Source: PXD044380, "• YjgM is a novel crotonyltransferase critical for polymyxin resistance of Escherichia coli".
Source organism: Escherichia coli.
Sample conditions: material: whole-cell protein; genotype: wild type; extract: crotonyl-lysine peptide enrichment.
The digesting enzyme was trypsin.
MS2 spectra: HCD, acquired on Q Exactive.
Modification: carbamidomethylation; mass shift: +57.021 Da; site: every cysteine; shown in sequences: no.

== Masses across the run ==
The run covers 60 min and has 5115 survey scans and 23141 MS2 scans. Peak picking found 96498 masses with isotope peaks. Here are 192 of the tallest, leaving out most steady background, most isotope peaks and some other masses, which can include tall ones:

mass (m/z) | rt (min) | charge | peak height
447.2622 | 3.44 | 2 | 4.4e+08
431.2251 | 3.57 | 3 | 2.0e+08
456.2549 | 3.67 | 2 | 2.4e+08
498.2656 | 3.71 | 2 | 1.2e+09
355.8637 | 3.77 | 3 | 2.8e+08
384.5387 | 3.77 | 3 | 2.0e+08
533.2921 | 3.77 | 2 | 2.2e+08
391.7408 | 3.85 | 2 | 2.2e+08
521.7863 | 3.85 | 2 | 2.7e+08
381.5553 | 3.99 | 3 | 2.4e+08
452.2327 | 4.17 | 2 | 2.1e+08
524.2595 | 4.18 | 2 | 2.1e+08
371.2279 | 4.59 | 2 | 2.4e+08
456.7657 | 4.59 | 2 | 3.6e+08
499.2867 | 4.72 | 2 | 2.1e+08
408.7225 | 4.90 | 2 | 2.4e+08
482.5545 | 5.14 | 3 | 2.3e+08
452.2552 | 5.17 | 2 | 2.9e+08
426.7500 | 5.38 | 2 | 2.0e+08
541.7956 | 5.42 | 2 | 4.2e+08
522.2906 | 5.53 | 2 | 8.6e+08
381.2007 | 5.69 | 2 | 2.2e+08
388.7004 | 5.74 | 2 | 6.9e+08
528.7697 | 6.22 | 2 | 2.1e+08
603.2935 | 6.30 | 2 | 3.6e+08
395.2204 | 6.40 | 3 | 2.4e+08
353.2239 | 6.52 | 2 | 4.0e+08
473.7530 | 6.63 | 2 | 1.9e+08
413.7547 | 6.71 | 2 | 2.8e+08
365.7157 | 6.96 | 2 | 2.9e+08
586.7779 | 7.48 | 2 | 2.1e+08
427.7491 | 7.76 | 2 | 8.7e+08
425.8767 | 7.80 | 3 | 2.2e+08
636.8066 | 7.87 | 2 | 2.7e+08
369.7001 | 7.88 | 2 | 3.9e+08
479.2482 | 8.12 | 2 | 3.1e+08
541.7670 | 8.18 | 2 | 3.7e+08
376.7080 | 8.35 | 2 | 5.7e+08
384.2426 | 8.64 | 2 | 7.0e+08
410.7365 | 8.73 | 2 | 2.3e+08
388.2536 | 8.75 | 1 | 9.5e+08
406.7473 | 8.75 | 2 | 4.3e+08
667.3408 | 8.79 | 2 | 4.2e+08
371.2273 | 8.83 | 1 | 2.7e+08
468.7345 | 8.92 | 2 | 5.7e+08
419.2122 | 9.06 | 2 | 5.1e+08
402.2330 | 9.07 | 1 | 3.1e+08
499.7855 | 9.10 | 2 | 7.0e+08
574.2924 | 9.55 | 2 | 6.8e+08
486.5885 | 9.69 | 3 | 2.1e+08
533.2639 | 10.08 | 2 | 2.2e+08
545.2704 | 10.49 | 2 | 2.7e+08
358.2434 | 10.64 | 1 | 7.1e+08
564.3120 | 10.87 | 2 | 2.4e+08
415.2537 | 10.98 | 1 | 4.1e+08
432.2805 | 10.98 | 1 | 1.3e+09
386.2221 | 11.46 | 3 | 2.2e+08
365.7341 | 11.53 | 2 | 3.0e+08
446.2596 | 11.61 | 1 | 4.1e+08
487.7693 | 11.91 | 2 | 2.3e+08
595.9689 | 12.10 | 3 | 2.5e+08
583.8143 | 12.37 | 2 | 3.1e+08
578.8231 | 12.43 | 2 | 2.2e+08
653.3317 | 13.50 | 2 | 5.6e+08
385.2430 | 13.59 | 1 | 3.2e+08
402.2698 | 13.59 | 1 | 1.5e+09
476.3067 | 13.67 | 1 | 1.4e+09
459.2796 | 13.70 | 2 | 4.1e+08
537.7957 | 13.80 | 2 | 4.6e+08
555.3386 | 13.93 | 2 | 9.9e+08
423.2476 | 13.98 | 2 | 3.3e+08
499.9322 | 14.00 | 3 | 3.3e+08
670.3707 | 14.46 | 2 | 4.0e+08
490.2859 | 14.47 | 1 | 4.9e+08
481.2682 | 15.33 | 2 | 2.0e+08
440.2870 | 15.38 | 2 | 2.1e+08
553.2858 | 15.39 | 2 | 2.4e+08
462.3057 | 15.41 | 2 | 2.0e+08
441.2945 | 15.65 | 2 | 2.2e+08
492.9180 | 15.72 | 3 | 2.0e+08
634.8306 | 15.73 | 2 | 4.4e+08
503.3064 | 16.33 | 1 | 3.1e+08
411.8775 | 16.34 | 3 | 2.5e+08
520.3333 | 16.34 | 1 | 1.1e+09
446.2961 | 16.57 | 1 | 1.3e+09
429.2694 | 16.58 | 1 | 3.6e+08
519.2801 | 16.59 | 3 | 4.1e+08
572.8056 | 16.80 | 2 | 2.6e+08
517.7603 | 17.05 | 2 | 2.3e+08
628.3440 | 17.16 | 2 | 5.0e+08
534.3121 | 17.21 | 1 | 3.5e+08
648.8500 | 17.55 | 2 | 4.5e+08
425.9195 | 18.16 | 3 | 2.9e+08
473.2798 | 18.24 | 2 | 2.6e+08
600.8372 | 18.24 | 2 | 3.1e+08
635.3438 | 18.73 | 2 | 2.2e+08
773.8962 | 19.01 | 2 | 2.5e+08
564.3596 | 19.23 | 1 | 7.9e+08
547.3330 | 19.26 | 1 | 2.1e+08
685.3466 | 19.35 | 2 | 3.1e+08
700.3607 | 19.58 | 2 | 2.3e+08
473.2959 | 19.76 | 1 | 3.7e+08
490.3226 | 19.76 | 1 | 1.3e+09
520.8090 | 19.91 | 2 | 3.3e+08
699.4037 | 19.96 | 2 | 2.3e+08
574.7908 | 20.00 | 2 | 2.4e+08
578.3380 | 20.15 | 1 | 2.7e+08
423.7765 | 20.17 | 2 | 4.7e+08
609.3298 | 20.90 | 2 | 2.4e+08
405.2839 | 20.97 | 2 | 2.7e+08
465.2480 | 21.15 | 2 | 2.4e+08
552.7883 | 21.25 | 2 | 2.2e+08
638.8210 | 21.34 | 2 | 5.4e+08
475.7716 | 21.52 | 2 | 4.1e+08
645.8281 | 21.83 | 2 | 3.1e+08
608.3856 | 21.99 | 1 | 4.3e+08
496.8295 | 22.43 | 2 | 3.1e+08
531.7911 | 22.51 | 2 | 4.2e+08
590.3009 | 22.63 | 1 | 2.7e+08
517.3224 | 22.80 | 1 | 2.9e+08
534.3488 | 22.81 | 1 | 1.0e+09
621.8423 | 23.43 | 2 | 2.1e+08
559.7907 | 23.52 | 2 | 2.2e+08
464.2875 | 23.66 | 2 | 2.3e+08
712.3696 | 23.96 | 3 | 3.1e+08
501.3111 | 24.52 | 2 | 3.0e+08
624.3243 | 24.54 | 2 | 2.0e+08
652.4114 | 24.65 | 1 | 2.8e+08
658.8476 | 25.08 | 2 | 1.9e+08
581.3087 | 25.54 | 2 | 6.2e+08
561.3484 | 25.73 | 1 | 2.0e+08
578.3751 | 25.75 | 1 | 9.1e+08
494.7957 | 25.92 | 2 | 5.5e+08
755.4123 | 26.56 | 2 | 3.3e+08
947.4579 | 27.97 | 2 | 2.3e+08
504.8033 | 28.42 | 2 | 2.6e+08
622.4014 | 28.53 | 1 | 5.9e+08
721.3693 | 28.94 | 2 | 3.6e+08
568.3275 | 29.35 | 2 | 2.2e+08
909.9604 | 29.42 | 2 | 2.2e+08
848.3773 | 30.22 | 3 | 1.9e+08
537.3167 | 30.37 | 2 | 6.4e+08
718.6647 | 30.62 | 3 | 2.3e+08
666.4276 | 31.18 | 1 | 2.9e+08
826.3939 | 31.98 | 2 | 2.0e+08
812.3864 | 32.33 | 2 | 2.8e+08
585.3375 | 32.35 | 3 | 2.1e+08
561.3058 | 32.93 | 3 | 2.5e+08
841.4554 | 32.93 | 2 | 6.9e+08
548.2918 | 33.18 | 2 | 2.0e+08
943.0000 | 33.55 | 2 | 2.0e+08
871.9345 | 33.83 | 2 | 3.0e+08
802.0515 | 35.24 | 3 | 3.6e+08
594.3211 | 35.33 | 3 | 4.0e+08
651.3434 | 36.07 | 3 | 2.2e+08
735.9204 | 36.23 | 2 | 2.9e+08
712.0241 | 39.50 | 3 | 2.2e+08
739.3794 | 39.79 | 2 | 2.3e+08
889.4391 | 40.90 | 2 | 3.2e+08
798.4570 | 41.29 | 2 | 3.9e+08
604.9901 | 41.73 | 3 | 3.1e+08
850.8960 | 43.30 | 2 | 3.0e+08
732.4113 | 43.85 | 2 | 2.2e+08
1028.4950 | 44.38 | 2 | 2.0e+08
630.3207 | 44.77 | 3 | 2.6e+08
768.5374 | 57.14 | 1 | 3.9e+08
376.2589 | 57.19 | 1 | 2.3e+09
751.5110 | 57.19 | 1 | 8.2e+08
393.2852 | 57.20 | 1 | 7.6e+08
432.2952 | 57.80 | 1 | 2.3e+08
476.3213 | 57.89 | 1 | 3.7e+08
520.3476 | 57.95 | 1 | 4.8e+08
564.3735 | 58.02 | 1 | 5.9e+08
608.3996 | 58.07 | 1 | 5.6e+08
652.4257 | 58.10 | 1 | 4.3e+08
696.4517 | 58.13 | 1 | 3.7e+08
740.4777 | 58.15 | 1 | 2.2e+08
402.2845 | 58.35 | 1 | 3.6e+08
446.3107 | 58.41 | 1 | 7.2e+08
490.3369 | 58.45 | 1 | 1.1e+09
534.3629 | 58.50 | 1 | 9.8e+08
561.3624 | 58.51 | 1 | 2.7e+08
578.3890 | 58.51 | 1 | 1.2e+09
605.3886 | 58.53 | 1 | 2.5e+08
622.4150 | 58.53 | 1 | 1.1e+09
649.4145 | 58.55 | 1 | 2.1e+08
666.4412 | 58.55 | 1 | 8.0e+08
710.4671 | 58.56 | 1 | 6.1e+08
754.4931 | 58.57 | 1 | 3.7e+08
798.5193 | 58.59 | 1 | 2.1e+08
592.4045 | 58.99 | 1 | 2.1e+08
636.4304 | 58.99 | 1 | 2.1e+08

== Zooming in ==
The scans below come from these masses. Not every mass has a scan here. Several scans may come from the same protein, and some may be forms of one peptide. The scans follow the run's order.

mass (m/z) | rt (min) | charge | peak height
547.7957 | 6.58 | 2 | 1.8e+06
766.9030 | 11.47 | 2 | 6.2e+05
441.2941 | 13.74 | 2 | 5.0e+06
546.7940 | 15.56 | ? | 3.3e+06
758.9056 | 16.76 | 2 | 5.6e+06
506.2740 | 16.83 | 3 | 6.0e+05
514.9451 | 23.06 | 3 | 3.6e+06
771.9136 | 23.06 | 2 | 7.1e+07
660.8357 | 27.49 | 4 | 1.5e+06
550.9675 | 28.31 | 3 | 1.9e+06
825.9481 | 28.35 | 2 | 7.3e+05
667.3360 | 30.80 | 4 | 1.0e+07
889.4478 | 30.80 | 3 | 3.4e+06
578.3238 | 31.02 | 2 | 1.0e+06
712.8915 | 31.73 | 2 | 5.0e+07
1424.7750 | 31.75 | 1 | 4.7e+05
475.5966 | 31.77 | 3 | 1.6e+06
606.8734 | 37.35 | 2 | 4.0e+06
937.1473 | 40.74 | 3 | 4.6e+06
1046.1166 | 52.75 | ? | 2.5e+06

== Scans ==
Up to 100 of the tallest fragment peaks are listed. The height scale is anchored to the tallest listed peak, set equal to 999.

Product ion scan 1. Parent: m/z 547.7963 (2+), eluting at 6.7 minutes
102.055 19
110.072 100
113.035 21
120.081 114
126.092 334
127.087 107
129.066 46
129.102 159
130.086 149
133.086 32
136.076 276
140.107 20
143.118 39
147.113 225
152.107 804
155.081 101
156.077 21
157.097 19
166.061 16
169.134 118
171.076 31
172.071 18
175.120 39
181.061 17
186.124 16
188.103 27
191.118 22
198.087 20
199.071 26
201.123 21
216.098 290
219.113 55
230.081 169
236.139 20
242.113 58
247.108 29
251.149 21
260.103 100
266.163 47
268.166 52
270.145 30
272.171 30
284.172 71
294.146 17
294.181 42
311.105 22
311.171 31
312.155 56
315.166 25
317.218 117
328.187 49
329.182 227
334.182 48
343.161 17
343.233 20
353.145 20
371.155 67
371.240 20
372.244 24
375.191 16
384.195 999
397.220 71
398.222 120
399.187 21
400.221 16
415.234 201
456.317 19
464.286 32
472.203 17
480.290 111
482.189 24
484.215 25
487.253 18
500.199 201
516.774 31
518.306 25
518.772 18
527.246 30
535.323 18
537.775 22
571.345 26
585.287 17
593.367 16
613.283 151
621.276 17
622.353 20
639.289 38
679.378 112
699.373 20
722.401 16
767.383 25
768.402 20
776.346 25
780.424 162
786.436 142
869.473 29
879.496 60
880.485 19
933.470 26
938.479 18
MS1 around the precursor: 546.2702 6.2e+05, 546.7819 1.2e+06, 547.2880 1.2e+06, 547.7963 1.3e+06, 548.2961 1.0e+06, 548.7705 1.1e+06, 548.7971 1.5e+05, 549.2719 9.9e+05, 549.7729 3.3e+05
Match: TNVTGSAK(ac)FK
Confidence: probable, 90%
Not ruled out: none found
Protein: Methionine synthase (metH, P13009)
Fragment matches: 120.08 is immonium F, 126.09 is immonium K(ac)-NH3, 129.10 is y1-H2O, 130.09 is y1-NH3, 143.12 is immonium K(ac), 147.11 is y1, 188.10 is a2, 198.09 is b2-H2O, 199.07 is b2-NH3, 216.10 is b2, 294.18 is y2, 315.17 is b3, 399.19 is b4-NH3, 464.29 is y3, 535.32 is y4, 622.35 is y5, 679.38 is y6, 780.42 is y7, 879.50 is y8

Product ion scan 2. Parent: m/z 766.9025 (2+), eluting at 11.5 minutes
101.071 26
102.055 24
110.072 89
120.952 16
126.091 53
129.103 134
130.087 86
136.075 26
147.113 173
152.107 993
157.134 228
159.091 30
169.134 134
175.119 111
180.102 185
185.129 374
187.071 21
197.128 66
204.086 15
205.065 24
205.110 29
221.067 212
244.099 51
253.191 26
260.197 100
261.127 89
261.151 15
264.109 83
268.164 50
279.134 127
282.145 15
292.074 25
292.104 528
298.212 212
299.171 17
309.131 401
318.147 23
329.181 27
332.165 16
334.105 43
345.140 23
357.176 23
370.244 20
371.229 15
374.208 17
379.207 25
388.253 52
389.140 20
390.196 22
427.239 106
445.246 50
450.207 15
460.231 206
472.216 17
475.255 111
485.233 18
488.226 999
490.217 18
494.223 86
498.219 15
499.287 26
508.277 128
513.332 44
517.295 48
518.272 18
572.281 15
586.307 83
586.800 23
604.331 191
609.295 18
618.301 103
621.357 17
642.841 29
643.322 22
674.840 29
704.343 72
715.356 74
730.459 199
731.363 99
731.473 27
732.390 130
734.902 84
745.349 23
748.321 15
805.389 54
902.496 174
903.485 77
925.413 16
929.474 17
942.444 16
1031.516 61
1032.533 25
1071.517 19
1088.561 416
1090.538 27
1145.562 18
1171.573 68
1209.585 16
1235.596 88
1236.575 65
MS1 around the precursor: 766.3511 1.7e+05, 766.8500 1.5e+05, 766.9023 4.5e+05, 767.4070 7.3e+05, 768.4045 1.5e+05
Match: ALLM(ox)GEK(ac)QSEQLK
Confidence: probable, 90%
Not ruled out: none found
Protein: Multiphosphoryl transfer protein (fruB, P69812)
Fragment matches: 101.07 is immonium Q, 102.06 is immonium E, 126.09 is immonium K(ac)-NH3, 129.10 is y1-H2O, 130.09 is y1-NH3, 147.11 is y1, 157.13 is a2, 185.13 is b2, 260.20 is y2, 298.21 is b3, 318.15 is internal LM(ox)G, 334.11 is internal M(ox)GE, 345.14 is internal QSE, 357.18 is internal GEK(ac), 370.24 is y3-H2O, 371.23 is y3-NH3, 374.21 is internal LLM(ox), 388.25 is y3, 427.24 is b4-H2O, 445.25 is b4, 485.23 is internal GEK(ac)Q, 499.29 is y4-H2O, 517.30 is y4, 604.33 is y5, 609.30 is y10-H2O^2+, 618.30 is y10^2+, 642.84 is y11-CH4SO^2+, 674.84 is y11^2+, 715.36 is y6-NH3, 732.39 is y6, 734.90 is parent-CH4SO^2+, 902.50 is y7, 929.47 is b8, 1088.56 is y9, 1145.56 is b10, 1235.60 is y10

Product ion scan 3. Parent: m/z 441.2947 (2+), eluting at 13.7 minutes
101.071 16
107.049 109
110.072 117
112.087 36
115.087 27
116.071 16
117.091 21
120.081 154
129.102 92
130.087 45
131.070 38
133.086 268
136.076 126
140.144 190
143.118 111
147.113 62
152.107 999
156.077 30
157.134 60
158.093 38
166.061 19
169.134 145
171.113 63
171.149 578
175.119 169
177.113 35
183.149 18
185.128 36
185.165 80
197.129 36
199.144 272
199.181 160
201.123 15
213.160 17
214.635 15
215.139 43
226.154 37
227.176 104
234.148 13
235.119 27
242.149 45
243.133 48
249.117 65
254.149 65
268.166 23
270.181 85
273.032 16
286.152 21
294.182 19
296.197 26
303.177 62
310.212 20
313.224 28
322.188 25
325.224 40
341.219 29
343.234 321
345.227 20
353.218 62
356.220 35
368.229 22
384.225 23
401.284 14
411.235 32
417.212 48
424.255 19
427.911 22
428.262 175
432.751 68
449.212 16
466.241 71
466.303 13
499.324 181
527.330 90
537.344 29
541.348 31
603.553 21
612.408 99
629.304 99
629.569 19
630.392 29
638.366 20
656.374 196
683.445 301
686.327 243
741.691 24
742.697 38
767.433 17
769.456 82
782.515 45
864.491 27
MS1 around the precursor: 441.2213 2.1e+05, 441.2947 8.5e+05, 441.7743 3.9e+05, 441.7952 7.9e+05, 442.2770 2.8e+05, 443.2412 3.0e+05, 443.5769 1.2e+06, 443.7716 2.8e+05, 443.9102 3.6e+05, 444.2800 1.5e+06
Match: VVALGVK(cr)K
Confidence: confident, 99%
Not ruled out: none found
Protein: Multiphosphoryl transfer protein (fruB, P69812)
Fragment matches: 129.10 is y1-H2O, 130.09 is y1-NH3, 147.11 is y1, 171.15 is a2, 199.14 is b2, 242.15 is internal ALG, 270.18 is b3, 325.22 is y2-H2O, 341.22 is internal VALG, 343.23 is y2, 353.22 is internal GVK(cr), 466.30 is internal LGVK(cr), 499.32 is y4, 612.41 is y5, 683.45 is y6, 782.52 is y7

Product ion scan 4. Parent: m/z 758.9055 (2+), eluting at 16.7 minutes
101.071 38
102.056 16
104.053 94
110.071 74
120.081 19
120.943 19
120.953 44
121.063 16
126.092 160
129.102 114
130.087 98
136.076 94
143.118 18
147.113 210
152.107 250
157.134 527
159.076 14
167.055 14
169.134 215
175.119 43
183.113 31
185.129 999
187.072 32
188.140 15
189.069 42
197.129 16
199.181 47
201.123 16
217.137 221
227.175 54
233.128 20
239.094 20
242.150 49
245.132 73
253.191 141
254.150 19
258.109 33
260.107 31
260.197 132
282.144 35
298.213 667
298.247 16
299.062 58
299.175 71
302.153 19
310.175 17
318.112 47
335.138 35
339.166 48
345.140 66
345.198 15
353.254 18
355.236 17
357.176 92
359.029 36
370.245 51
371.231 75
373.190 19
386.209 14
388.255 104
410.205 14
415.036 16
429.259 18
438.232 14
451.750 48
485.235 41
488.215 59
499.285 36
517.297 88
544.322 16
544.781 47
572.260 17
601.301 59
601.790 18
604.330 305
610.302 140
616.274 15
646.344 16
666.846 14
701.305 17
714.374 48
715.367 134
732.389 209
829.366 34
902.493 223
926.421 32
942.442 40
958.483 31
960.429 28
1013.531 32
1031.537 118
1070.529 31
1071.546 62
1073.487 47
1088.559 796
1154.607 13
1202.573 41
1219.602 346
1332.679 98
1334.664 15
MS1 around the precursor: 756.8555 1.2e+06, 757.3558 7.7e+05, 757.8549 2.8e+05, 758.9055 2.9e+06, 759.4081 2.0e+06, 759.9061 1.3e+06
Relative to scan 2, the neutral mass is about 15.99 Da lighter. Recurring here: scan 2's y1, y2, y3, y4, y5, y6, y7 and y9. Moved by the same mass, divided by the ion's charge: that scan's y10 to 1219.60, y10^2+ to 610.30, y11^2+ to 666.85.
Match: ALLMGEK(ac)QSEQLK
Confidence: probable, 90%
Not ruled out: none found
Protein: Multiphosphoryl transfer protein (fruB, P69812)
Fragment matches: 101.07 is immonium Q, 102.06 is immonium E, 104.05 is immonium M, 126.09 is immonium K(ac)-NH3, 129.10 is y1-H2O, 130.09 is y1-NH3, 143.12 is immonium K(ac), 147.11 is y1, 157.13 is a2, 159.08 is internal GE-CO, 185.13 is b2, 187.07 is internal GE, 189.07 is internal MG, 199.18 is internal LL-CO, 217.14 is internal LM-CO, 227.18 is internal LL, 242.15 is internal QL, 245.13 is internal LM, 258.11 is internal EQ, 260.20 is y2, 298.21 is b3, 302.15 is internal LMG, 318.11 is internal MGE, 339.17 is internal GEK(ac)-H2O, 345.14 is internal QSE, 357.18 is internal GEK(ac), 370.25 is y3-H2O, 371.23 is y3-NH3, 388.26 is y3, 451.75 is y7^2+, 485.24 is internal GEK(ac)Q, 488.22 is internal MGEK(ac), 499.29 is y4-H2O, 517.30 is y4, 544.78 is y9^2+, 601.30 is y10-H2O^2+, 601.79 is y10-NH3^2+, 604.33 is y5, 610.30 is y10^2+, 666.85 is y11^2+, 714.37 is y6-H2O, 715.37 is y6-NH3, 732.39 is y6, 902.49 is y7, 1013.53 is y8-H2O, 1031.54 is y8, 1088.56 is y9, 1202.57 is y10-NH3, 1219.60 is y10, 1332.68 is y11

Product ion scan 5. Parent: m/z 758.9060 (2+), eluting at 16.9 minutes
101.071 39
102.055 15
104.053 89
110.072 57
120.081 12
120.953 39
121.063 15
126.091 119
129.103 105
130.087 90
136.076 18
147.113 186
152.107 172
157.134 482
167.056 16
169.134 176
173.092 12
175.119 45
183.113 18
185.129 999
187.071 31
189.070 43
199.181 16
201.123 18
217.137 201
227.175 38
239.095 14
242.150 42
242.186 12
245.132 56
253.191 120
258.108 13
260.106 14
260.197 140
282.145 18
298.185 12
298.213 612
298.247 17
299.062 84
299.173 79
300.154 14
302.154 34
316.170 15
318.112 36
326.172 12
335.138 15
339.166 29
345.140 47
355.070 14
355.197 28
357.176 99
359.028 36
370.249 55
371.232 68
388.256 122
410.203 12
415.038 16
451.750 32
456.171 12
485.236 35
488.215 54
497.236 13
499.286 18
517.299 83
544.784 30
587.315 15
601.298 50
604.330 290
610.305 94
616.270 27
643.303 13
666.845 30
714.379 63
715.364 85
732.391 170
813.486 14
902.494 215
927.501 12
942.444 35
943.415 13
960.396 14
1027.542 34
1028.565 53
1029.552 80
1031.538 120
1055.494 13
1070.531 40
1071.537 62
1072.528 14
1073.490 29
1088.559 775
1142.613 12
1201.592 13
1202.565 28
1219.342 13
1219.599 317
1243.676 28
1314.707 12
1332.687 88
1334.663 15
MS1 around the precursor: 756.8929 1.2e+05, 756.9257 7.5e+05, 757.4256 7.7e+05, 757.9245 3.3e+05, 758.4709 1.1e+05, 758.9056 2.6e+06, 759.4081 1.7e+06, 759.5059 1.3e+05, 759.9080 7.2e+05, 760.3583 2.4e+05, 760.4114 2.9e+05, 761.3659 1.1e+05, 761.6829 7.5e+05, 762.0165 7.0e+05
Same precursor as scan 4 and at about the same time. Recurring here: that scan's y7^2+, y8, y9, y9^2+, y10, y10^2+, y11 and y11^2+.
Match: ALLMGEK(ac)QSEQLK
Confidence: probable, 90%
Not ruled out: none found
Protein: Multiphosphoryl transfer protein (fruB, P69812)
Fragment matches: 101.07 is immonium Q, 102.06 is immonium E, 104.05 is immonium M, 126.09 is immonium K(ac)-NH3, 129.10 is y1-H2O, 130.09 is y1-NH3, 147.11 is y1, 157.13 is a2, 185.13 is b2, 187.07 is internal GE, 189.07 is internal MG, 199.18 is internal LL-CO, 217.14 is internal LM-CO, 227.18 is internal LL, 242.15 is internal QL, 242.19 is y2-H2O, 245.13 is internal LM, 258.11 is internal EQ, 260.20 is y2, 282.15 is internal EK(ac)-H2O, 298.21 is b3, 299.17 is internal K(ac)Q, 300.15 is internal EK(ac), 302.15 is internal LMG, 318.11 is internal MGE, 339.17 is internal GEK(ac)-H2O, 345.14 is internal QSE, 357.18 is internal GEK(ac), 371.23 is y3-NH3, 388.26 is y3, 451.75 is y7^2+, 485.24 is internal GEK(ac)Q, 488.22 is internal MGEK(ac), 499.29 is y4-H2O, 517.30 is y4, 544.78 is y9^2+, 601.30 is y10-H2O^2+, 604.33 is y5, 610.31 is y10^2+, 666.85 is y11^2+, 714.38 is y6-H2O, 715.36 is y6-NH3, 732.39 is y6, 902.49 is y7, 1031.54 is y8, 1071.54 is y9-NH3, 1088.56 is y9, 1201.59 is y10-H2O, 1202.57 is y10-NH3, 1219.60 is y10, 1332.69 is y11

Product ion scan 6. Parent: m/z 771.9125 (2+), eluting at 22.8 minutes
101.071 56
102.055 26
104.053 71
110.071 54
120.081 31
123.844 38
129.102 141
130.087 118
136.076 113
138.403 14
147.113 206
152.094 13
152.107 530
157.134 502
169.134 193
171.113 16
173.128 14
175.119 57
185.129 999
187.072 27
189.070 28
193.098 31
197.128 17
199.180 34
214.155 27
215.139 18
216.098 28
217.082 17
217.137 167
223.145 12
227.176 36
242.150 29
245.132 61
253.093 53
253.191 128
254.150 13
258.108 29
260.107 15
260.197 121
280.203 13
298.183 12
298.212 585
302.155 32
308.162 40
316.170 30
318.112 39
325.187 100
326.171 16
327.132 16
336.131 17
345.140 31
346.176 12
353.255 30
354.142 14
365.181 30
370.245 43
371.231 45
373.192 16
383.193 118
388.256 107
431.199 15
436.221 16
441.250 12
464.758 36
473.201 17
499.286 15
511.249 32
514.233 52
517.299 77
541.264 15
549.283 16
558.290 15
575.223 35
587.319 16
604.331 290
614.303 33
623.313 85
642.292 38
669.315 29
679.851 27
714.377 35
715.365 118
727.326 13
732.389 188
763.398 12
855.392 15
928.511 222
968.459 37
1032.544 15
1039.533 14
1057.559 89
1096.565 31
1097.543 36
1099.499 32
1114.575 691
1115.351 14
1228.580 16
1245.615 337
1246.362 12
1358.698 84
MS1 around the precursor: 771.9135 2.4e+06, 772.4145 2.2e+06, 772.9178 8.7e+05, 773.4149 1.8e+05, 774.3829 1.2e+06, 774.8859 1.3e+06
Against scan 5, this peptide measures about 26.01 Da heavier. Recurring here: scan 5's b2, b3, y1, y2, y3, y4, y5 and y6. Moved by the same mass, divided by the ion's charge: scan 5's y7 to 928.51, y7^2+ to 464.76, y8 to 1057.56, y9 to 1114.58, y10 to 1245.62.
Match: ALLMGEK(cr)QSEQLK
Confidence: confident, 99%
Not ruled out: none found
Protein: Multiphosphoryl transfer protein (fruB, P69812)
Fragment matches: 101.07 is immonium Q, 102.06 is immonium E, 104.05 is immonium M, 129.10 is y1-H2O, 130.09 is y1-NH3, 147.11 is y1, 157.13 is a2, 185.13 is b2, 187.07 is internal GE, 189.07 is internal MG, 199.18 is internal LL-CO, 214.16 is internal QL-CO, 216.10 is internal QS, 217.08 is internal SE, 217.14 is internal LM-CO, 227.18 is internal LL, 242.15 is internal QL, 245.13 is internal LM, 258.11 is internal EQ, 260.20 is y2, 280.20 is b3-H2O, 298.21 is b3, 302.16 is internal LMG, 308.16 is internal EK(cr)-H2O, 318.11 is internal MGE, 325.19 is internal K(cr)Q, 326.17 is internal EK(cr), 327.13 is internal QSE-H2O, 345.14 is internal QSE, 365.18 is internal GEK(cr)-H2O, 370.25 is y3-H2O, 371.23 is y3-NH3, 383.19 is internal GEK(cr), 388.26 is y3, 431.20 is internal LMGE, 464.76 is y7^2+, 473.20 is internal QSEQ, 499.29 is y4-H2O, 511.25 is internal GEK(cr)Q, 514.23 is internal MGEK(cr), 517.30 is y4, 541.26 is internal EK(cr)QS, 549.28 is y9-NH3^2+, 604.33 is y5, 614.30 is y10-H2O^2+, 623.31 is y10^2+, 679.85 is y11^2+, 714.38 is y6-H2O, 715.37 is y6-NH3, 732.39 is y6, 763.40 is parent-NH3^2+, 928.51 is y7, 1039.53 is y8-H2O, 1057.56 is y8, 1096.57 is y9-H2O, 1097.54 is y9-NH3, 1114.58 is y9, 1228.58 is y10-NH3, 1245.62 is y10, 1358.70 is y11

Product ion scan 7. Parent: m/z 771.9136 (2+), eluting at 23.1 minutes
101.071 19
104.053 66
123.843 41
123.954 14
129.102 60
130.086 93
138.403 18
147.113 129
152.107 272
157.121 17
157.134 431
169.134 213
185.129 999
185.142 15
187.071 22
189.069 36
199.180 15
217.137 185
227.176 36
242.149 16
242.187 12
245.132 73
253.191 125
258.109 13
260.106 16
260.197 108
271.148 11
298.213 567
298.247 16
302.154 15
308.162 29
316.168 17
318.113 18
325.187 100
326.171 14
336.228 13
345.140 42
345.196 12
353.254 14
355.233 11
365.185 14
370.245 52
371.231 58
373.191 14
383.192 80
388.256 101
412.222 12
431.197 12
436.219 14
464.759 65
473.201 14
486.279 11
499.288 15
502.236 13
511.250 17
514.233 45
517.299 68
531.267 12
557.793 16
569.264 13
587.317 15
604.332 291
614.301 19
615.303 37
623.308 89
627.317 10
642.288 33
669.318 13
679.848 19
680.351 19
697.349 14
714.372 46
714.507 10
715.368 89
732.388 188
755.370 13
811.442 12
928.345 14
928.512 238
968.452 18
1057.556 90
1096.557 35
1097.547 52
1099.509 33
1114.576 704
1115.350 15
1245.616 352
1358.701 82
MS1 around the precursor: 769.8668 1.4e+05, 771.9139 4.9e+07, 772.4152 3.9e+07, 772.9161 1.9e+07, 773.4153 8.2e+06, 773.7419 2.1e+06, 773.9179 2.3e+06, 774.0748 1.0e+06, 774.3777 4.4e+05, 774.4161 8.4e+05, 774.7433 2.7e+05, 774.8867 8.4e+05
The same precursor as scan 6 and at about the same time. Shared peaks include scan 6's y7, y7^2+, y8, y9, y10, y10^2+, y11 and y11^2+.
Match: ALLMGEK(cr)QSEQLK
Confidence: confident, 99%
Not ruled out: none found
Protein: Multiphosphoryl transfer protein (fruB, P69812)
Fragment matches: 101.07 is immonium Q, 104.05 is immonium M, 129.10 is y1-H2O, 130.09 is y1-NH3, 147.11 is y1, 157.13 is a2, 185.13 is b2, 187.07 is internal GE, 189.07 is internal MG, 199.18 is internal LL-CO, 217.14 is internal LM-CO, 227.18 is internal LL, 242.15 is internal QL, 242.19 is y2-H2O, 245.13 is internal LM, 258.11 is internal EQ, 260.20 is y2, 298.21 is b3, 302.15 is internal LMG, 308.16 is internal EK(cr)-H2O, 318.11 is internal MGE, 325.19 is internal K(cr)Q, 326.17 is internal EK(cr), 345.14 is internal QSE, 365.19 is internal GEK(cr)-H2O, 370.25 is y3-H2O, 371.23 is y3-NH3, 383.19 is internal GEK(cr), 388.26 is y3, 412.22 is internal K(cr)QS, 431.20 is internal LMGE, 464.76 is y7^2+, 473.20 is internal QSEQ, 486.28 is b5, 499.29 is y4-H2O, 511.25 is internal GEK(cr)Q, 514.23 is internal MGEK(cr), 517.30 is y4, 557.79 is y9^2+, 604.33 is y5, 614.30 is y10-H2O^2+, 623.31 is y10^2+, 679.85 is y11^2+, 680.35 is y11^2+ iso1, 715.37 is y6-NH3, 732.39 is y6, 811.44 is b7, 928.51 is y7, 1057.56 is y8, 1096.56 is y9-H2O, 1097.55 is y9-NH3, 1114.58 is y9, 1245.62 is y10, 1358.70 is y11

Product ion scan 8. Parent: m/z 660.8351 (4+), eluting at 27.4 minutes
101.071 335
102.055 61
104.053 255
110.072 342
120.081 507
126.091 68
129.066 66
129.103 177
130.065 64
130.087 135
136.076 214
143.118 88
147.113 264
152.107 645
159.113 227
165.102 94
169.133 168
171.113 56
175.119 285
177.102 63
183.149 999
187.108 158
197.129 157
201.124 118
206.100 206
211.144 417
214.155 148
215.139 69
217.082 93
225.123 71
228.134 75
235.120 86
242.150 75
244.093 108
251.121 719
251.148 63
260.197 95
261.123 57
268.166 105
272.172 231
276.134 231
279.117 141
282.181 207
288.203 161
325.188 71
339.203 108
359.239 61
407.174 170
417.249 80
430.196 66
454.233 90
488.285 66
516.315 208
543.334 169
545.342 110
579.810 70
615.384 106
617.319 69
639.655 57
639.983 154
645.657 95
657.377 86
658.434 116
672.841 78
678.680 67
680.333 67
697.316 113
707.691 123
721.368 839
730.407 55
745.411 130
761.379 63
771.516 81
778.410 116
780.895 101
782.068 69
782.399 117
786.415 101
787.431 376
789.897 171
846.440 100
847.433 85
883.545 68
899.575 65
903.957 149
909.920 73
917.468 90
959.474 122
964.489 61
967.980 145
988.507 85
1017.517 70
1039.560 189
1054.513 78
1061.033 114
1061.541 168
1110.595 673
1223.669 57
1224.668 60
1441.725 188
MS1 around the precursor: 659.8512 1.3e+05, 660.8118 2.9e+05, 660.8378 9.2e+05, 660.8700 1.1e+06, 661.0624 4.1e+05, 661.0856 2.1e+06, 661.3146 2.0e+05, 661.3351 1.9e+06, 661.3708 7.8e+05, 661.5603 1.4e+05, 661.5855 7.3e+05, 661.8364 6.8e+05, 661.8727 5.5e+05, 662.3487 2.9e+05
Match: MFQLSVQDIHPGEK(ac)AGDKEEAIR
Confidence: possible, 50%
Not ruled out: MFQLSVQDIHPGEKAGDK(ac)EEAIR (unlikely, 35%)
Protein: Multiphosphoryl transfer protein (fruB, P69812)
Fragment matches under the best match: 101.07 is immonium Q, 102.06 is immonium E, 104.05 is immonium M, 110.07 is immonium H, 120.08 is immonium F, 126.09 is immonium K(ac)-NH3, 143.12 is immonium K(ac), 175.12 is y1, 244.09 is internal AGD, 251.12 is a2, 279.12 is b2, 288.20 is y2, 359.24 is y3, 407.17 is b3, 430.20 is internal SVQD, 454.23 is internal PGEK(ac), 488.29 is y4, 579.81 is y10^2+, 617.32 is y5, 645.66 is y17^3+, 672.84 is y12^2+, 678.68 is y18^3+, 707.69 is y19^3+, 721.37 is y13^2+, 780.90 is y14-H2O^2+, 789.90 is y14^2+, 846.44 is y15^2+, 903.96 is y16^2+, 917.47 is y8, 959.47 is y17-NH3^2+, 967.98 is y17^2+, 988.51 is y9, 1017.52 is y18^2+, 1061.03 is y19^2+, 1061.54 is y19^2+ iso1, 1441.73 is y13

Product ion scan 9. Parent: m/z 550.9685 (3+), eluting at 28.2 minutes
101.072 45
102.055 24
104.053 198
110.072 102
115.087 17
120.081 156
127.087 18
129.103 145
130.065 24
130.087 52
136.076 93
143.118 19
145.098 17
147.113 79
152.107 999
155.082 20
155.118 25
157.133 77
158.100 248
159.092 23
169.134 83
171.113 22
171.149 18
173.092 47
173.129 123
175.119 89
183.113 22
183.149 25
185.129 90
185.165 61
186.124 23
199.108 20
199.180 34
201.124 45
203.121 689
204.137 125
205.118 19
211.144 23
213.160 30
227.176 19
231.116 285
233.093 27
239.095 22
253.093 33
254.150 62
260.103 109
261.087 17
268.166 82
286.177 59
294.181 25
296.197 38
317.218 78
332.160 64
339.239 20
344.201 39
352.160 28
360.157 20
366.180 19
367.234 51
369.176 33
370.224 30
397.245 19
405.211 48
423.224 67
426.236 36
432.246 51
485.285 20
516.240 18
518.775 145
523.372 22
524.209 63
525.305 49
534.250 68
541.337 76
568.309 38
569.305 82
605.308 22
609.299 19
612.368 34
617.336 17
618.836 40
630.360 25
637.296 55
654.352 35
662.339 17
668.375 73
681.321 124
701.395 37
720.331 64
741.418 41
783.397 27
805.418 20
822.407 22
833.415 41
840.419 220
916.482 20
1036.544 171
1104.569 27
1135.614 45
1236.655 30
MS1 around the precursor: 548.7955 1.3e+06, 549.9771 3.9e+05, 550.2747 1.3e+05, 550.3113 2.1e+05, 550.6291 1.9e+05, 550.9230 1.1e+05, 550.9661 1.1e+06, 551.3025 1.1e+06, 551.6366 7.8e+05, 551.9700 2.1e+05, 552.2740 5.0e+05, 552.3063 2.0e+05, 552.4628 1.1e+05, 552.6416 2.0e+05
Match: MVIATVK(cr)GDVHDIGK
Confidence: confident, 99%
Not ruled out: none found
Protein: Methionine synthase (metH, P13009)
Fragment matches: 104.05 is immonium M, 110.07 is immonium H, 129.10 is y1-H2O, 130.09 is y1-NH3, 147.11 is y1, 186.12 is y2-H2O, 203.12 is a2, 204.14 is y2, 231.12 is b2, 268.17 is internal IAT-H2O, 286.18 is internal IAT, 317.22 is y3, 344.20 is b3, 352.16 is internal DVH, 366.18 is internal HDI, 369.18 is internal K(cr)GD, 397.25 is internal TVK(cr), 426.24 is b8-NH3^2+, 432.25 is y4, 518.78 is y9^2+, 568.31 is y10^2+, 569.31 is y5, 618.84 is y11^2+, 654.35 is y12^2+, 668.38 is y6, 783.40 is y7, 822.41 is y8-H2O, 840.42 is y8, 1036.54 is y9, 1135.61 is y10, 1236.66 is y11

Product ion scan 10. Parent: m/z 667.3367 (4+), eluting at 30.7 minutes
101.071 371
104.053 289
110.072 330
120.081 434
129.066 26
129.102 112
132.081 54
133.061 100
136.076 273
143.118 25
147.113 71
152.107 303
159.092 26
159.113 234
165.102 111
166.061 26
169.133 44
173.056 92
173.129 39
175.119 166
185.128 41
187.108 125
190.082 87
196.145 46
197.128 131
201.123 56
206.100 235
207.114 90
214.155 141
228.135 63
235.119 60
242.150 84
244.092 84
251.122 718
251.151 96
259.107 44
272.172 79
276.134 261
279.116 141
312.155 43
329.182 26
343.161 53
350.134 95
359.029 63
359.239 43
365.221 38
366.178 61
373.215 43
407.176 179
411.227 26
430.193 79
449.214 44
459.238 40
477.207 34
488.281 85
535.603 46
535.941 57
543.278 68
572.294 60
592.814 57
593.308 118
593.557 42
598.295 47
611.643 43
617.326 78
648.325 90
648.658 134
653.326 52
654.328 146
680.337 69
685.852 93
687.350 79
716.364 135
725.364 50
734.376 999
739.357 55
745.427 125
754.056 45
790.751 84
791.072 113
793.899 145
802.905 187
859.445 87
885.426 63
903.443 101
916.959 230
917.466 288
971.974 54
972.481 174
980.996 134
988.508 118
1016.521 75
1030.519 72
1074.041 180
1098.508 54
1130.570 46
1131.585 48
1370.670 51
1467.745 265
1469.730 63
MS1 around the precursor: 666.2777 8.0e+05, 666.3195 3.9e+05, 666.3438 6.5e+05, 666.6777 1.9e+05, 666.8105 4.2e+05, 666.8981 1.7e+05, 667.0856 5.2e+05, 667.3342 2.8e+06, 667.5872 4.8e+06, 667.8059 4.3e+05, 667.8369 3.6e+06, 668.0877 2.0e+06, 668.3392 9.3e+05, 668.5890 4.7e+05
Match: MFQLSVQDIHPGEK(cr)AGDKEEAIR
Confidence: confident, 99%
Not ruled out: none found
Protein: Multiphosphoryl transfer protein (fruB, P69812)
Fragment matches: 101.07 is immonium Q, 104.05 is immonium M, 110.07 is immonium H, 120.08 is immonium F, 129.07 is internal AG, 159.11 is internal SV-CO, 173.06 is internal GD, 173.13 is internal LS-CO, 175.12 is y1, 185.13 is internal AI, 187.11 is internal SV, 201.12 is internal LS, 214.16 is internal QL-CO, 228.14 is internal VQ, 235.12 is internal HP, 242.15 is internal QL, 244.09 is internal QD, 251.12 is a2, 251.15 is internal IH, 276.13 is internal FQ, 279.12 is b2, 329.18 is internal QLS, 343.16 is internal VQD, 359.24 is y3, 366.18 is internal DIH, 373.22 is y6^2+, 407.18 is b3, 430.19 is internal SVQD, 459.24 is y8^2+, 488.28 is y4, 535.60 is y14^3+, 535.94 is y14^3+ iso1, 592.81 is y10^2+, 611.64 is y16^3+, 617.33 is y5, 648.33 is y11-H2O^2+, 654.33 is y17^3+, 685.85 is y12^2+, 687.35 is y18^3+, 716.36 is y19^3+, 725.36 is y13-H2O^2+, 734.38 is y13^2+, 745.43 is y6, 754.06 is y20^3+, 793.90 is y14-H2O^2+, 802.91 is y14^2+, 859.45 is y15^2+, 916.96 is y16^2+, 917.47 is y8, 971.97 is y17-H2O^2+, 972.48 is y17-NH3^2+, 981.00 is y17^2+, 988.51 is y9, 1030.52 is y18^2+, 1074.04 is y19^2+, 1130.57 is y20^2+, 1467.75 is y13

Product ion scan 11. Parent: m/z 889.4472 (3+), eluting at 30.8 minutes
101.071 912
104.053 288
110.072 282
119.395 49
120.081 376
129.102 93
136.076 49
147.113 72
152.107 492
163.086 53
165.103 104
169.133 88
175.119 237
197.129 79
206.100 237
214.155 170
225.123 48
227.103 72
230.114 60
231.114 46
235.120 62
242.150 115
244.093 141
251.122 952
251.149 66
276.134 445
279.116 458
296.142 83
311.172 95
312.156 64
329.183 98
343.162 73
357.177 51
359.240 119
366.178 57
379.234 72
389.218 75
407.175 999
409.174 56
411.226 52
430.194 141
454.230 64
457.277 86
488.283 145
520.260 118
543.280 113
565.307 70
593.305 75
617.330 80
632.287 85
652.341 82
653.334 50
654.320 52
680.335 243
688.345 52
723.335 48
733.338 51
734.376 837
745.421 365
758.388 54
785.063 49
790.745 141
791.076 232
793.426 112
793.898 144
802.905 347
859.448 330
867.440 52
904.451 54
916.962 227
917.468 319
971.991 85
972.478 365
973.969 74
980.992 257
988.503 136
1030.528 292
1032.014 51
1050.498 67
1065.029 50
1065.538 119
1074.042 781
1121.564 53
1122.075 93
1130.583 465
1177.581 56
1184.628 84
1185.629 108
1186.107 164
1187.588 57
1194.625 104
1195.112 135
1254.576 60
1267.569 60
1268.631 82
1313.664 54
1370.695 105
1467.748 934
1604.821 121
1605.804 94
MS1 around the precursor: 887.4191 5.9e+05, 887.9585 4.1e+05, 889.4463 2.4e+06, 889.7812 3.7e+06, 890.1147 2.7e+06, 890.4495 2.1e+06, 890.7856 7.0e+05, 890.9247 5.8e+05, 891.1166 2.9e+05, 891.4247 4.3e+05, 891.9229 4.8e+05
Same neutral mass as scan 10, in a different charge state and at about the same time. Shared peaks include scan 10's y13^2+, y14^2+, y15^2+, y16^2+, y17^2+, y18^2+, y19^2+ and y20^2+.
Match: MFQLSVQDIHPGEK(cr)AGDKEEAIR
Confidence: confident, 99%
Not ruled out: none found
Protein: Multiphosphoryl transfer protein (fruB, P69812)
Fragment matches: 101.07 is immonium Q, 104.05 is immonium M, 110.07 is immonium H, 120.08 is immonium F, 175.12 is y1, 214.16 is internal QL-CO, 235.12 is internal HP, 242.15 is internal QL, 244.09 is internal QD, 251.12 is a2, 251.15 is internal IH, 276.13 is internal FQ, 279.12 is b2, 311.17 is internal QLS-H2O, 329.18 is internal QLS, 343.16 is internal VQD, 357.18 is internal QDI, 359.24 is y3, 366.18 is internal DIH, 389.22 is internal FQL, 407.18 is b3, 430.19 is internal SVQD, 454.23 is internal GEK(cr)A, 488.28 is y4, 520.26 is b4, 617.33 is y5, 688.35 is b6-H2O, 733.34 is b13-NH3^2+, 734.38 is y13^2+, 745.42 is y6, 793.90 is y14-H2O^2+, 802.91 is y14^2+, 859.45 is y15^2+, 916.96 is y16^2+, 917.47 is y8, 971.99 is y17-H2O^2+, 972.48 is y17-NH3^2+, 980.99 is y17^2+, 988.50 is y9, 1030.53 is y18^2+, 1065.03 is y19-H2O^2+, 1065.54 is y19-H2O^2+ iso1, 1074.04 is y19^2+, 1122.08 is y20-NH3^2+, 1130.58 is y20^2+, 1184.63 is y10, 1185.63 is y10 iso1, 1186.11 is y21-NH3^2+, 1313.66 is y11, 1370.70 is y12, 1467.75 is y13

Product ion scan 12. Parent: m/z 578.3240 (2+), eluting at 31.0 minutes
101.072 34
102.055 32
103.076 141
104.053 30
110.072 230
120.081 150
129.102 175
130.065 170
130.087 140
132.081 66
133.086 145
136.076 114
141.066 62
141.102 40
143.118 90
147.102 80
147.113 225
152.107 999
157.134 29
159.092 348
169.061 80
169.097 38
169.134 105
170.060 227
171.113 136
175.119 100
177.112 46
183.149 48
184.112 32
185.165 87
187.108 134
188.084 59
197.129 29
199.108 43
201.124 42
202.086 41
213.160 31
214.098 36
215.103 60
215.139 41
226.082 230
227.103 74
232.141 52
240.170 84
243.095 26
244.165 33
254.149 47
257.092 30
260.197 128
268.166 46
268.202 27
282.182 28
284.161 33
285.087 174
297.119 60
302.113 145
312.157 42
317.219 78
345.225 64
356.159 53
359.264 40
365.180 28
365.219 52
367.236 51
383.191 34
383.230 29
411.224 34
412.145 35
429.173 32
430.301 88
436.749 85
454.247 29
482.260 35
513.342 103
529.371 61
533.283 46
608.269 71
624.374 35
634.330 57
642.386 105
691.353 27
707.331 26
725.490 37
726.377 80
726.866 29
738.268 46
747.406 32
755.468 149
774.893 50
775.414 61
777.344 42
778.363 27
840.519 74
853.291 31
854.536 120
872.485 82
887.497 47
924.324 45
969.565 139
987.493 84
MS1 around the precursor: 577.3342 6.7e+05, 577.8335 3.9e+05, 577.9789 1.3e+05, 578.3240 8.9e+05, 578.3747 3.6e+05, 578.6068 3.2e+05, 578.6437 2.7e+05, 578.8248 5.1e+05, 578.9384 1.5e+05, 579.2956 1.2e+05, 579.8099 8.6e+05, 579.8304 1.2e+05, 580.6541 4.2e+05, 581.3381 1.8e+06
Match: WDVIEK(cr)GLK
Confidence: confident, 99%
Not ruled out: none found
Protein: Methionine synthase (metH, P13009)
Fragment matches: 102.06 is immonium E, 129.10 is y1-H2O, 130.09 is y1-NH3, 147.11 is y1, 159.09 is immonium W, 260.20 is y2, 302.11 is b2, 317.22 is y3, 365.18 is internal EK(cr)G-H2O, 367.24 is internal K(cr)GL, 383.19 is internal EK(cr)G, 513.34 is y4, 624.37 is y5-H2O, 642.39 is y5, 755.47 is y6, 854.54 is y7, 969.57 is y8

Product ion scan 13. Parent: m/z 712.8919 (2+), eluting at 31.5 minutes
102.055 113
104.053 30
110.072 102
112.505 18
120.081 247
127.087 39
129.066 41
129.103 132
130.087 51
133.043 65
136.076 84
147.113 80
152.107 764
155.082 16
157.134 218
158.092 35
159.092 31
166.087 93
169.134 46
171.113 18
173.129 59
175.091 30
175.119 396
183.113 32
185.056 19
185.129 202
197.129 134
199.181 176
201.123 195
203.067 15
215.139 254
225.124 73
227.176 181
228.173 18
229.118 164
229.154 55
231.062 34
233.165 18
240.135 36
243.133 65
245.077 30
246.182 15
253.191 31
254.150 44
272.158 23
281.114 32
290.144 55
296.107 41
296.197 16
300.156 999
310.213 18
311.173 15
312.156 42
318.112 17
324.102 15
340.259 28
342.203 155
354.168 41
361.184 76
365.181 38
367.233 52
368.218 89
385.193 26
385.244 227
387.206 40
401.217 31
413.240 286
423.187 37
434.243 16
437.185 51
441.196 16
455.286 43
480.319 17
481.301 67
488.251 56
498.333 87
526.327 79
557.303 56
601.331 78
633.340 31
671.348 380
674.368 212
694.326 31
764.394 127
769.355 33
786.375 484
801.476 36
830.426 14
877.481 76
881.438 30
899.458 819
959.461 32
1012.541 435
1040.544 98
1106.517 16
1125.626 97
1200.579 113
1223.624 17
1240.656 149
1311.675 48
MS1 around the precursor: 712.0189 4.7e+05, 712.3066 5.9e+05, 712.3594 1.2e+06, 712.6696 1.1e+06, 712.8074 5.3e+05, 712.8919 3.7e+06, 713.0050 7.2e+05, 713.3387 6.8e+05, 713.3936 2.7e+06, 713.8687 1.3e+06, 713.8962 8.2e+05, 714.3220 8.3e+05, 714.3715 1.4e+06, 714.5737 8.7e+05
Match: LADLLLDNK(cr)ADR
Confidence: confident, 99%
Not ruled out: none found
Protein: Multiphosphoryl transfer protein (fruB, P69812)
Fragment matches: 157.13 is a2, 158.09 is y1-NH3, 175.12 is y1, 185.13 is b2, 201.12 is internal DL-CO, 229.12 is internal DL, 272.16 is a3, 290.14 is y2, 300.16 is b3, 311.17 is internal NK(cr), 340.26 is internal LLL, 342.20 is internal DLL, 361.18 is y3, 385.24 is a4, 413.24 is b4, 455.29 is internal DLLL, 498.33 is a5, 526.33 is b5, 557.30 is y4, 671.35 is y5, 769.36 is y6-NH3, 786.38 is y6, 899.46 is y7, 1012.54 is y8, 1125.63 is y9, 1223.62 is y10-NH3, 1240.66 is y10
Further peaks fit a co-eluting peptide: ILCYLYLSPER, 2+, precursor 713.87. Ions: 227.18 is b2, 387.21 is b3, 401.22 is y3, 601.33 is y5, 764.39 is y6, 877.48 is y7, 1040.54 is y8, 1200.58 is y9

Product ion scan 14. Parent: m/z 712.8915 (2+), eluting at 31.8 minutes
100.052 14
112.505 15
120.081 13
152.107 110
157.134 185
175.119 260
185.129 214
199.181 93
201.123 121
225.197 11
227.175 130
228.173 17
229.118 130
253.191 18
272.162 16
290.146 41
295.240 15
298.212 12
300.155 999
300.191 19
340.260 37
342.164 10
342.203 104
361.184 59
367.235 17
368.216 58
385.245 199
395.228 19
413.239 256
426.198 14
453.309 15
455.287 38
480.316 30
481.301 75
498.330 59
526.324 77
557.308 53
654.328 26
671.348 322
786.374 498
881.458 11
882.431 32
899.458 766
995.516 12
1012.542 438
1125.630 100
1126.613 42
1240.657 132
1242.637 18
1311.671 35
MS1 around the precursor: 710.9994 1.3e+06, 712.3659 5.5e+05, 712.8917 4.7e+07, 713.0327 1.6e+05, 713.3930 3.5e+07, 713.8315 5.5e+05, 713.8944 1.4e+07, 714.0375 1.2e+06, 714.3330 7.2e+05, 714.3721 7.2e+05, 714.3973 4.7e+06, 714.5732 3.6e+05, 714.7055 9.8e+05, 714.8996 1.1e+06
Same precursor as scan 13 and at about the same time. Shared peaks include scan 13's y3, y4, y5, y6, y7, y8, y9 and y10.
Match: LADLLLDNK(cr)ADR
Confidence: confident, 99%
Not ruled out: none found
Protein: Multiphosphoryl transfer protein (fruB, P69812)
Fragment matches: 157.13 is a2, 175.12 is y1, 185.13 is b2, 199.18 is internal LL-CO, 201.12 is internal DL-CO, 227.18 is internal LL, 229.12 is internal DL, 272.16 is a3, 290.15 is y2, 300.16 is b3, 340.26 is internal LLL, 342.20 is internal DLL, 361.18 is y3, 385.25 is a4, 395.23 is b4-H2O, 413.24 is b4, 426.20 is internal DNK(cr), 455.29 is internal DLLL, 498.33 is a5, 526.32 is b5, 557.31 is y4, 671.35 is y5, 786.37 is y6, 882.43 is y7-NH3, 899.46 is y7, 995.52 is y8-NH3, 1012.54 is y8, 1125.63 is y9, 1240.66 is y10

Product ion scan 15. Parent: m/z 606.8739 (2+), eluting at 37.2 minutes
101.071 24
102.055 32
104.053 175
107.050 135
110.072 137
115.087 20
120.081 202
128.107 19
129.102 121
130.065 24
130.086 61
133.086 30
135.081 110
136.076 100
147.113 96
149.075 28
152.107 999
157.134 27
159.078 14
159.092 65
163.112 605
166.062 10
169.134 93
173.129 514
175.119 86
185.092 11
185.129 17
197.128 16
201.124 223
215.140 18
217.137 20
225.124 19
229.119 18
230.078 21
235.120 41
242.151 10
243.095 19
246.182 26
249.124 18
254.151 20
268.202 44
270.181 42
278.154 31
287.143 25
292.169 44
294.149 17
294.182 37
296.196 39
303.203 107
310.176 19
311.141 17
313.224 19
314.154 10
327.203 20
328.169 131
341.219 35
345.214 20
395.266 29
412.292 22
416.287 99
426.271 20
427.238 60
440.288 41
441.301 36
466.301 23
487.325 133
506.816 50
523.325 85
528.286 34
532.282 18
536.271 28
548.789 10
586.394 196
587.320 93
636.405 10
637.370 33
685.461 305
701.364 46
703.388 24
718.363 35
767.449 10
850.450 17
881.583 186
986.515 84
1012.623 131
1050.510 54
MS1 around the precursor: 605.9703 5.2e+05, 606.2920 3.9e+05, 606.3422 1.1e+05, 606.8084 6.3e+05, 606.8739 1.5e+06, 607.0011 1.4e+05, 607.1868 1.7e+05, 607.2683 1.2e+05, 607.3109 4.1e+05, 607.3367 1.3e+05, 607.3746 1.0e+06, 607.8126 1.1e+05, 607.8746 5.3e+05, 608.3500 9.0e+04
Match: SLMK(cr)VVALGVK
Confidence: confident, 99%
Not ruled out: none found
Protein: Multiphosphoryl transfer protein (fruB, P69812)
Fragment matches: 104.05 is immonium M, 129.10 is y1-H2O, 130.09 is y1-NH3, 147.11 is y1, 173.13 is a2, 201.12 is b2, 242.15 is internal ALG, 246.18 is y2, 270.18 is internal VVA, 303.20 is y3, 314.15 is b3-H2O, 341.22 is internal VALG, 395.27 is internal K(cr)VV, 416.29 is y4, 427.24 is internal MK(cr)V, 466.30 is internal K(cr)VVA, 487.33 is y5, 506.82 is y9^2+, 528.29 is b4, 586.39 is y6, 685.46 is y7, 881.58 is y8, 1012.62 is y9

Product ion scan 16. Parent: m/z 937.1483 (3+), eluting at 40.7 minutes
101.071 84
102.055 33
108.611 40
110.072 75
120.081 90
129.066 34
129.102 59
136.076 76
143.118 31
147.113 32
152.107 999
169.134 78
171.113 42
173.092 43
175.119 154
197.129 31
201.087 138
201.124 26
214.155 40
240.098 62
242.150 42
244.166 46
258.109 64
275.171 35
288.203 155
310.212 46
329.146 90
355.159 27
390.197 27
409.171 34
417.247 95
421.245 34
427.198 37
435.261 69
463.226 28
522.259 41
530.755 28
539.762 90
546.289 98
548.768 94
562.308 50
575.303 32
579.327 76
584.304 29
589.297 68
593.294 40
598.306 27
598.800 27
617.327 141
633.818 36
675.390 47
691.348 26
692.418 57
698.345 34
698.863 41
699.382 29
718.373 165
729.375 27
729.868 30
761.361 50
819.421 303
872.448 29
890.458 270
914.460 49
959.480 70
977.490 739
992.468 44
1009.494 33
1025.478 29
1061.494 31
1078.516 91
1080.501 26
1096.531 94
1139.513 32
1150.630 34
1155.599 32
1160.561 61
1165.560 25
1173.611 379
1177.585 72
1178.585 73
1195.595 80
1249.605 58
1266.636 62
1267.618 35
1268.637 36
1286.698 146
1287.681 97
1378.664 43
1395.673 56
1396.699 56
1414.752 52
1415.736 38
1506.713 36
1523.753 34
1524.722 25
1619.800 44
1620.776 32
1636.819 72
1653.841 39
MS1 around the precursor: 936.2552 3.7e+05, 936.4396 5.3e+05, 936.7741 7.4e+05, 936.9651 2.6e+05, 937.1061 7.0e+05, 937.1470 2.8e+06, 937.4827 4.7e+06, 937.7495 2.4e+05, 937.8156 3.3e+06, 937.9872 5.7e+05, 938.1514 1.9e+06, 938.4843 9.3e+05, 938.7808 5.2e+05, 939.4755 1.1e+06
Match: QLTHVLSDDSVAEQLK(cr)SATTAEELR
Confidence: confident, 99%
Not ruled out: none found
Protein: Multiphosphoryl transfer protein (fruB, P69812)
Fragment matches: 101.07 is a1, 102.06 is immonium E, 110.07 is immonium H, 143.12 is internal VA-CO, 171.11 is internal VA, 173.09 is internal AT, 175.12 is y1, 201.09 is internal AE, 201.12 is internal LS, 214.16 is a2, 240.10 is internal EQ-H2O, 242.15 is b2, 258.11 is internal EQ, 288.20 is y2, 310.21 is internal LK(cr), 329.15 is internal AEQ, 417.25 is y3, 463.23 is b4-NH3, 539.76 is b10-H2O^2+, 546.29 is y4, 548.77 is b10^2+, 579.33 is b5, 589.30 is b11-H2O^2+, 598.31 is b11^2+, 617.33 is y5, 633.82 is b12^2+, 675.39 is b6-NH3, 698.35 is b13^2+, 718.37 is y6, 819.42 is y7, 872.45 is y8-H2O, 890.46 is y8, 959.48 is y9-H2O, 977.49 is y9, 992.47 is b9-NH3, 1009.49 is b9, 1078.52 is b10-H2O, 1096.53 is b10, 1155.60 is y10-H2O, 1173.61 is y10, 1177.59 is b11-H2O, 1178.59 is b11-H2O iso1, 1195.60 is b11, 1249.61 is b12-NH3, 1266.64 is b12, 1286.70 is y11, 1378.66 is b13-NH3, 1395.67 is b13, 1414.75 is y12, 1506.71 is b14-NH3, 1619.80 is b15-NH3, 1636.82 is b15

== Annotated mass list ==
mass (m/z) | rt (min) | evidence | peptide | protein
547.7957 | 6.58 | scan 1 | TNVTGSAK(ac)FK | metH
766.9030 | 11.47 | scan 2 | ALLM(ox)GEK(ac)QSEQLK | fruB
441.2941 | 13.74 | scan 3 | VVALGVK(cr)K | fruB
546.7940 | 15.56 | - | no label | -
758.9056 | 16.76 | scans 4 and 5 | ALLMGEK(ac)QSEQLK | fruB
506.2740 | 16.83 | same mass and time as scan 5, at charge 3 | ALLMGEK(ac)QSEQLK | fruB
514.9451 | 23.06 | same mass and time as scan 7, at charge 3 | ALLMGEK(cr)QSEQLK | fruB
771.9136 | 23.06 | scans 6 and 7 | ALLMGEK(cr)QSEQLK | fruB
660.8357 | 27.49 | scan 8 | MFQLSVQDIHPGEK(ac)AGDKEEAIR (site uncertain) | fruB
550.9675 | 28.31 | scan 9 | MVIATVK(cr)GDVHDIGK | metH
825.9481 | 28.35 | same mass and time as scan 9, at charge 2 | MVIATVK(cr)GDVHDIGK | metH
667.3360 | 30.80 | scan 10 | MFQLSVQDIHPGEK(cr)AGDKEEAIR | fruB
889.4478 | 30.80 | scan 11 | MFQLSVQDIHPGEK(cr)AGDKEEAIR | fruB
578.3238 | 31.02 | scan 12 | WDVIEK(cr)GLK | metH
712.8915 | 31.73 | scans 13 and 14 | LADLLLDNK(cr)ADR | fruB
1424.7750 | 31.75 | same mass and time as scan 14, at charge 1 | LADLLLDNK(cr)ADR | fruB
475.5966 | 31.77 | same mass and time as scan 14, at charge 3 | LADLLLDNK(cr)ADR | fruB
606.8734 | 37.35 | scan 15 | SLMK(cr)VVALGVK | fruB
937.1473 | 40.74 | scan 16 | QLTHVLSDDSVAEQLK(cr)SATTAEELR | fruB
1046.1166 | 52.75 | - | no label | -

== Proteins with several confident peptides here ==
- Scans 1, 9 and 12: 3 peptides of Methionine synthase (metH, P13009). These scans cover residues 363-372, 438-446 and 749-763 of its 1227 residues.
- Scans 2, 3, 4, 5, 6, 7, 8, 10, 11, 13, 14, 15 and 16: 6 peptides of Multiphosphoryl transfer protein (fruB, P69812). These scans cover residues 1-23, 112-149, 251-262 and 333-344 of its 376 residues.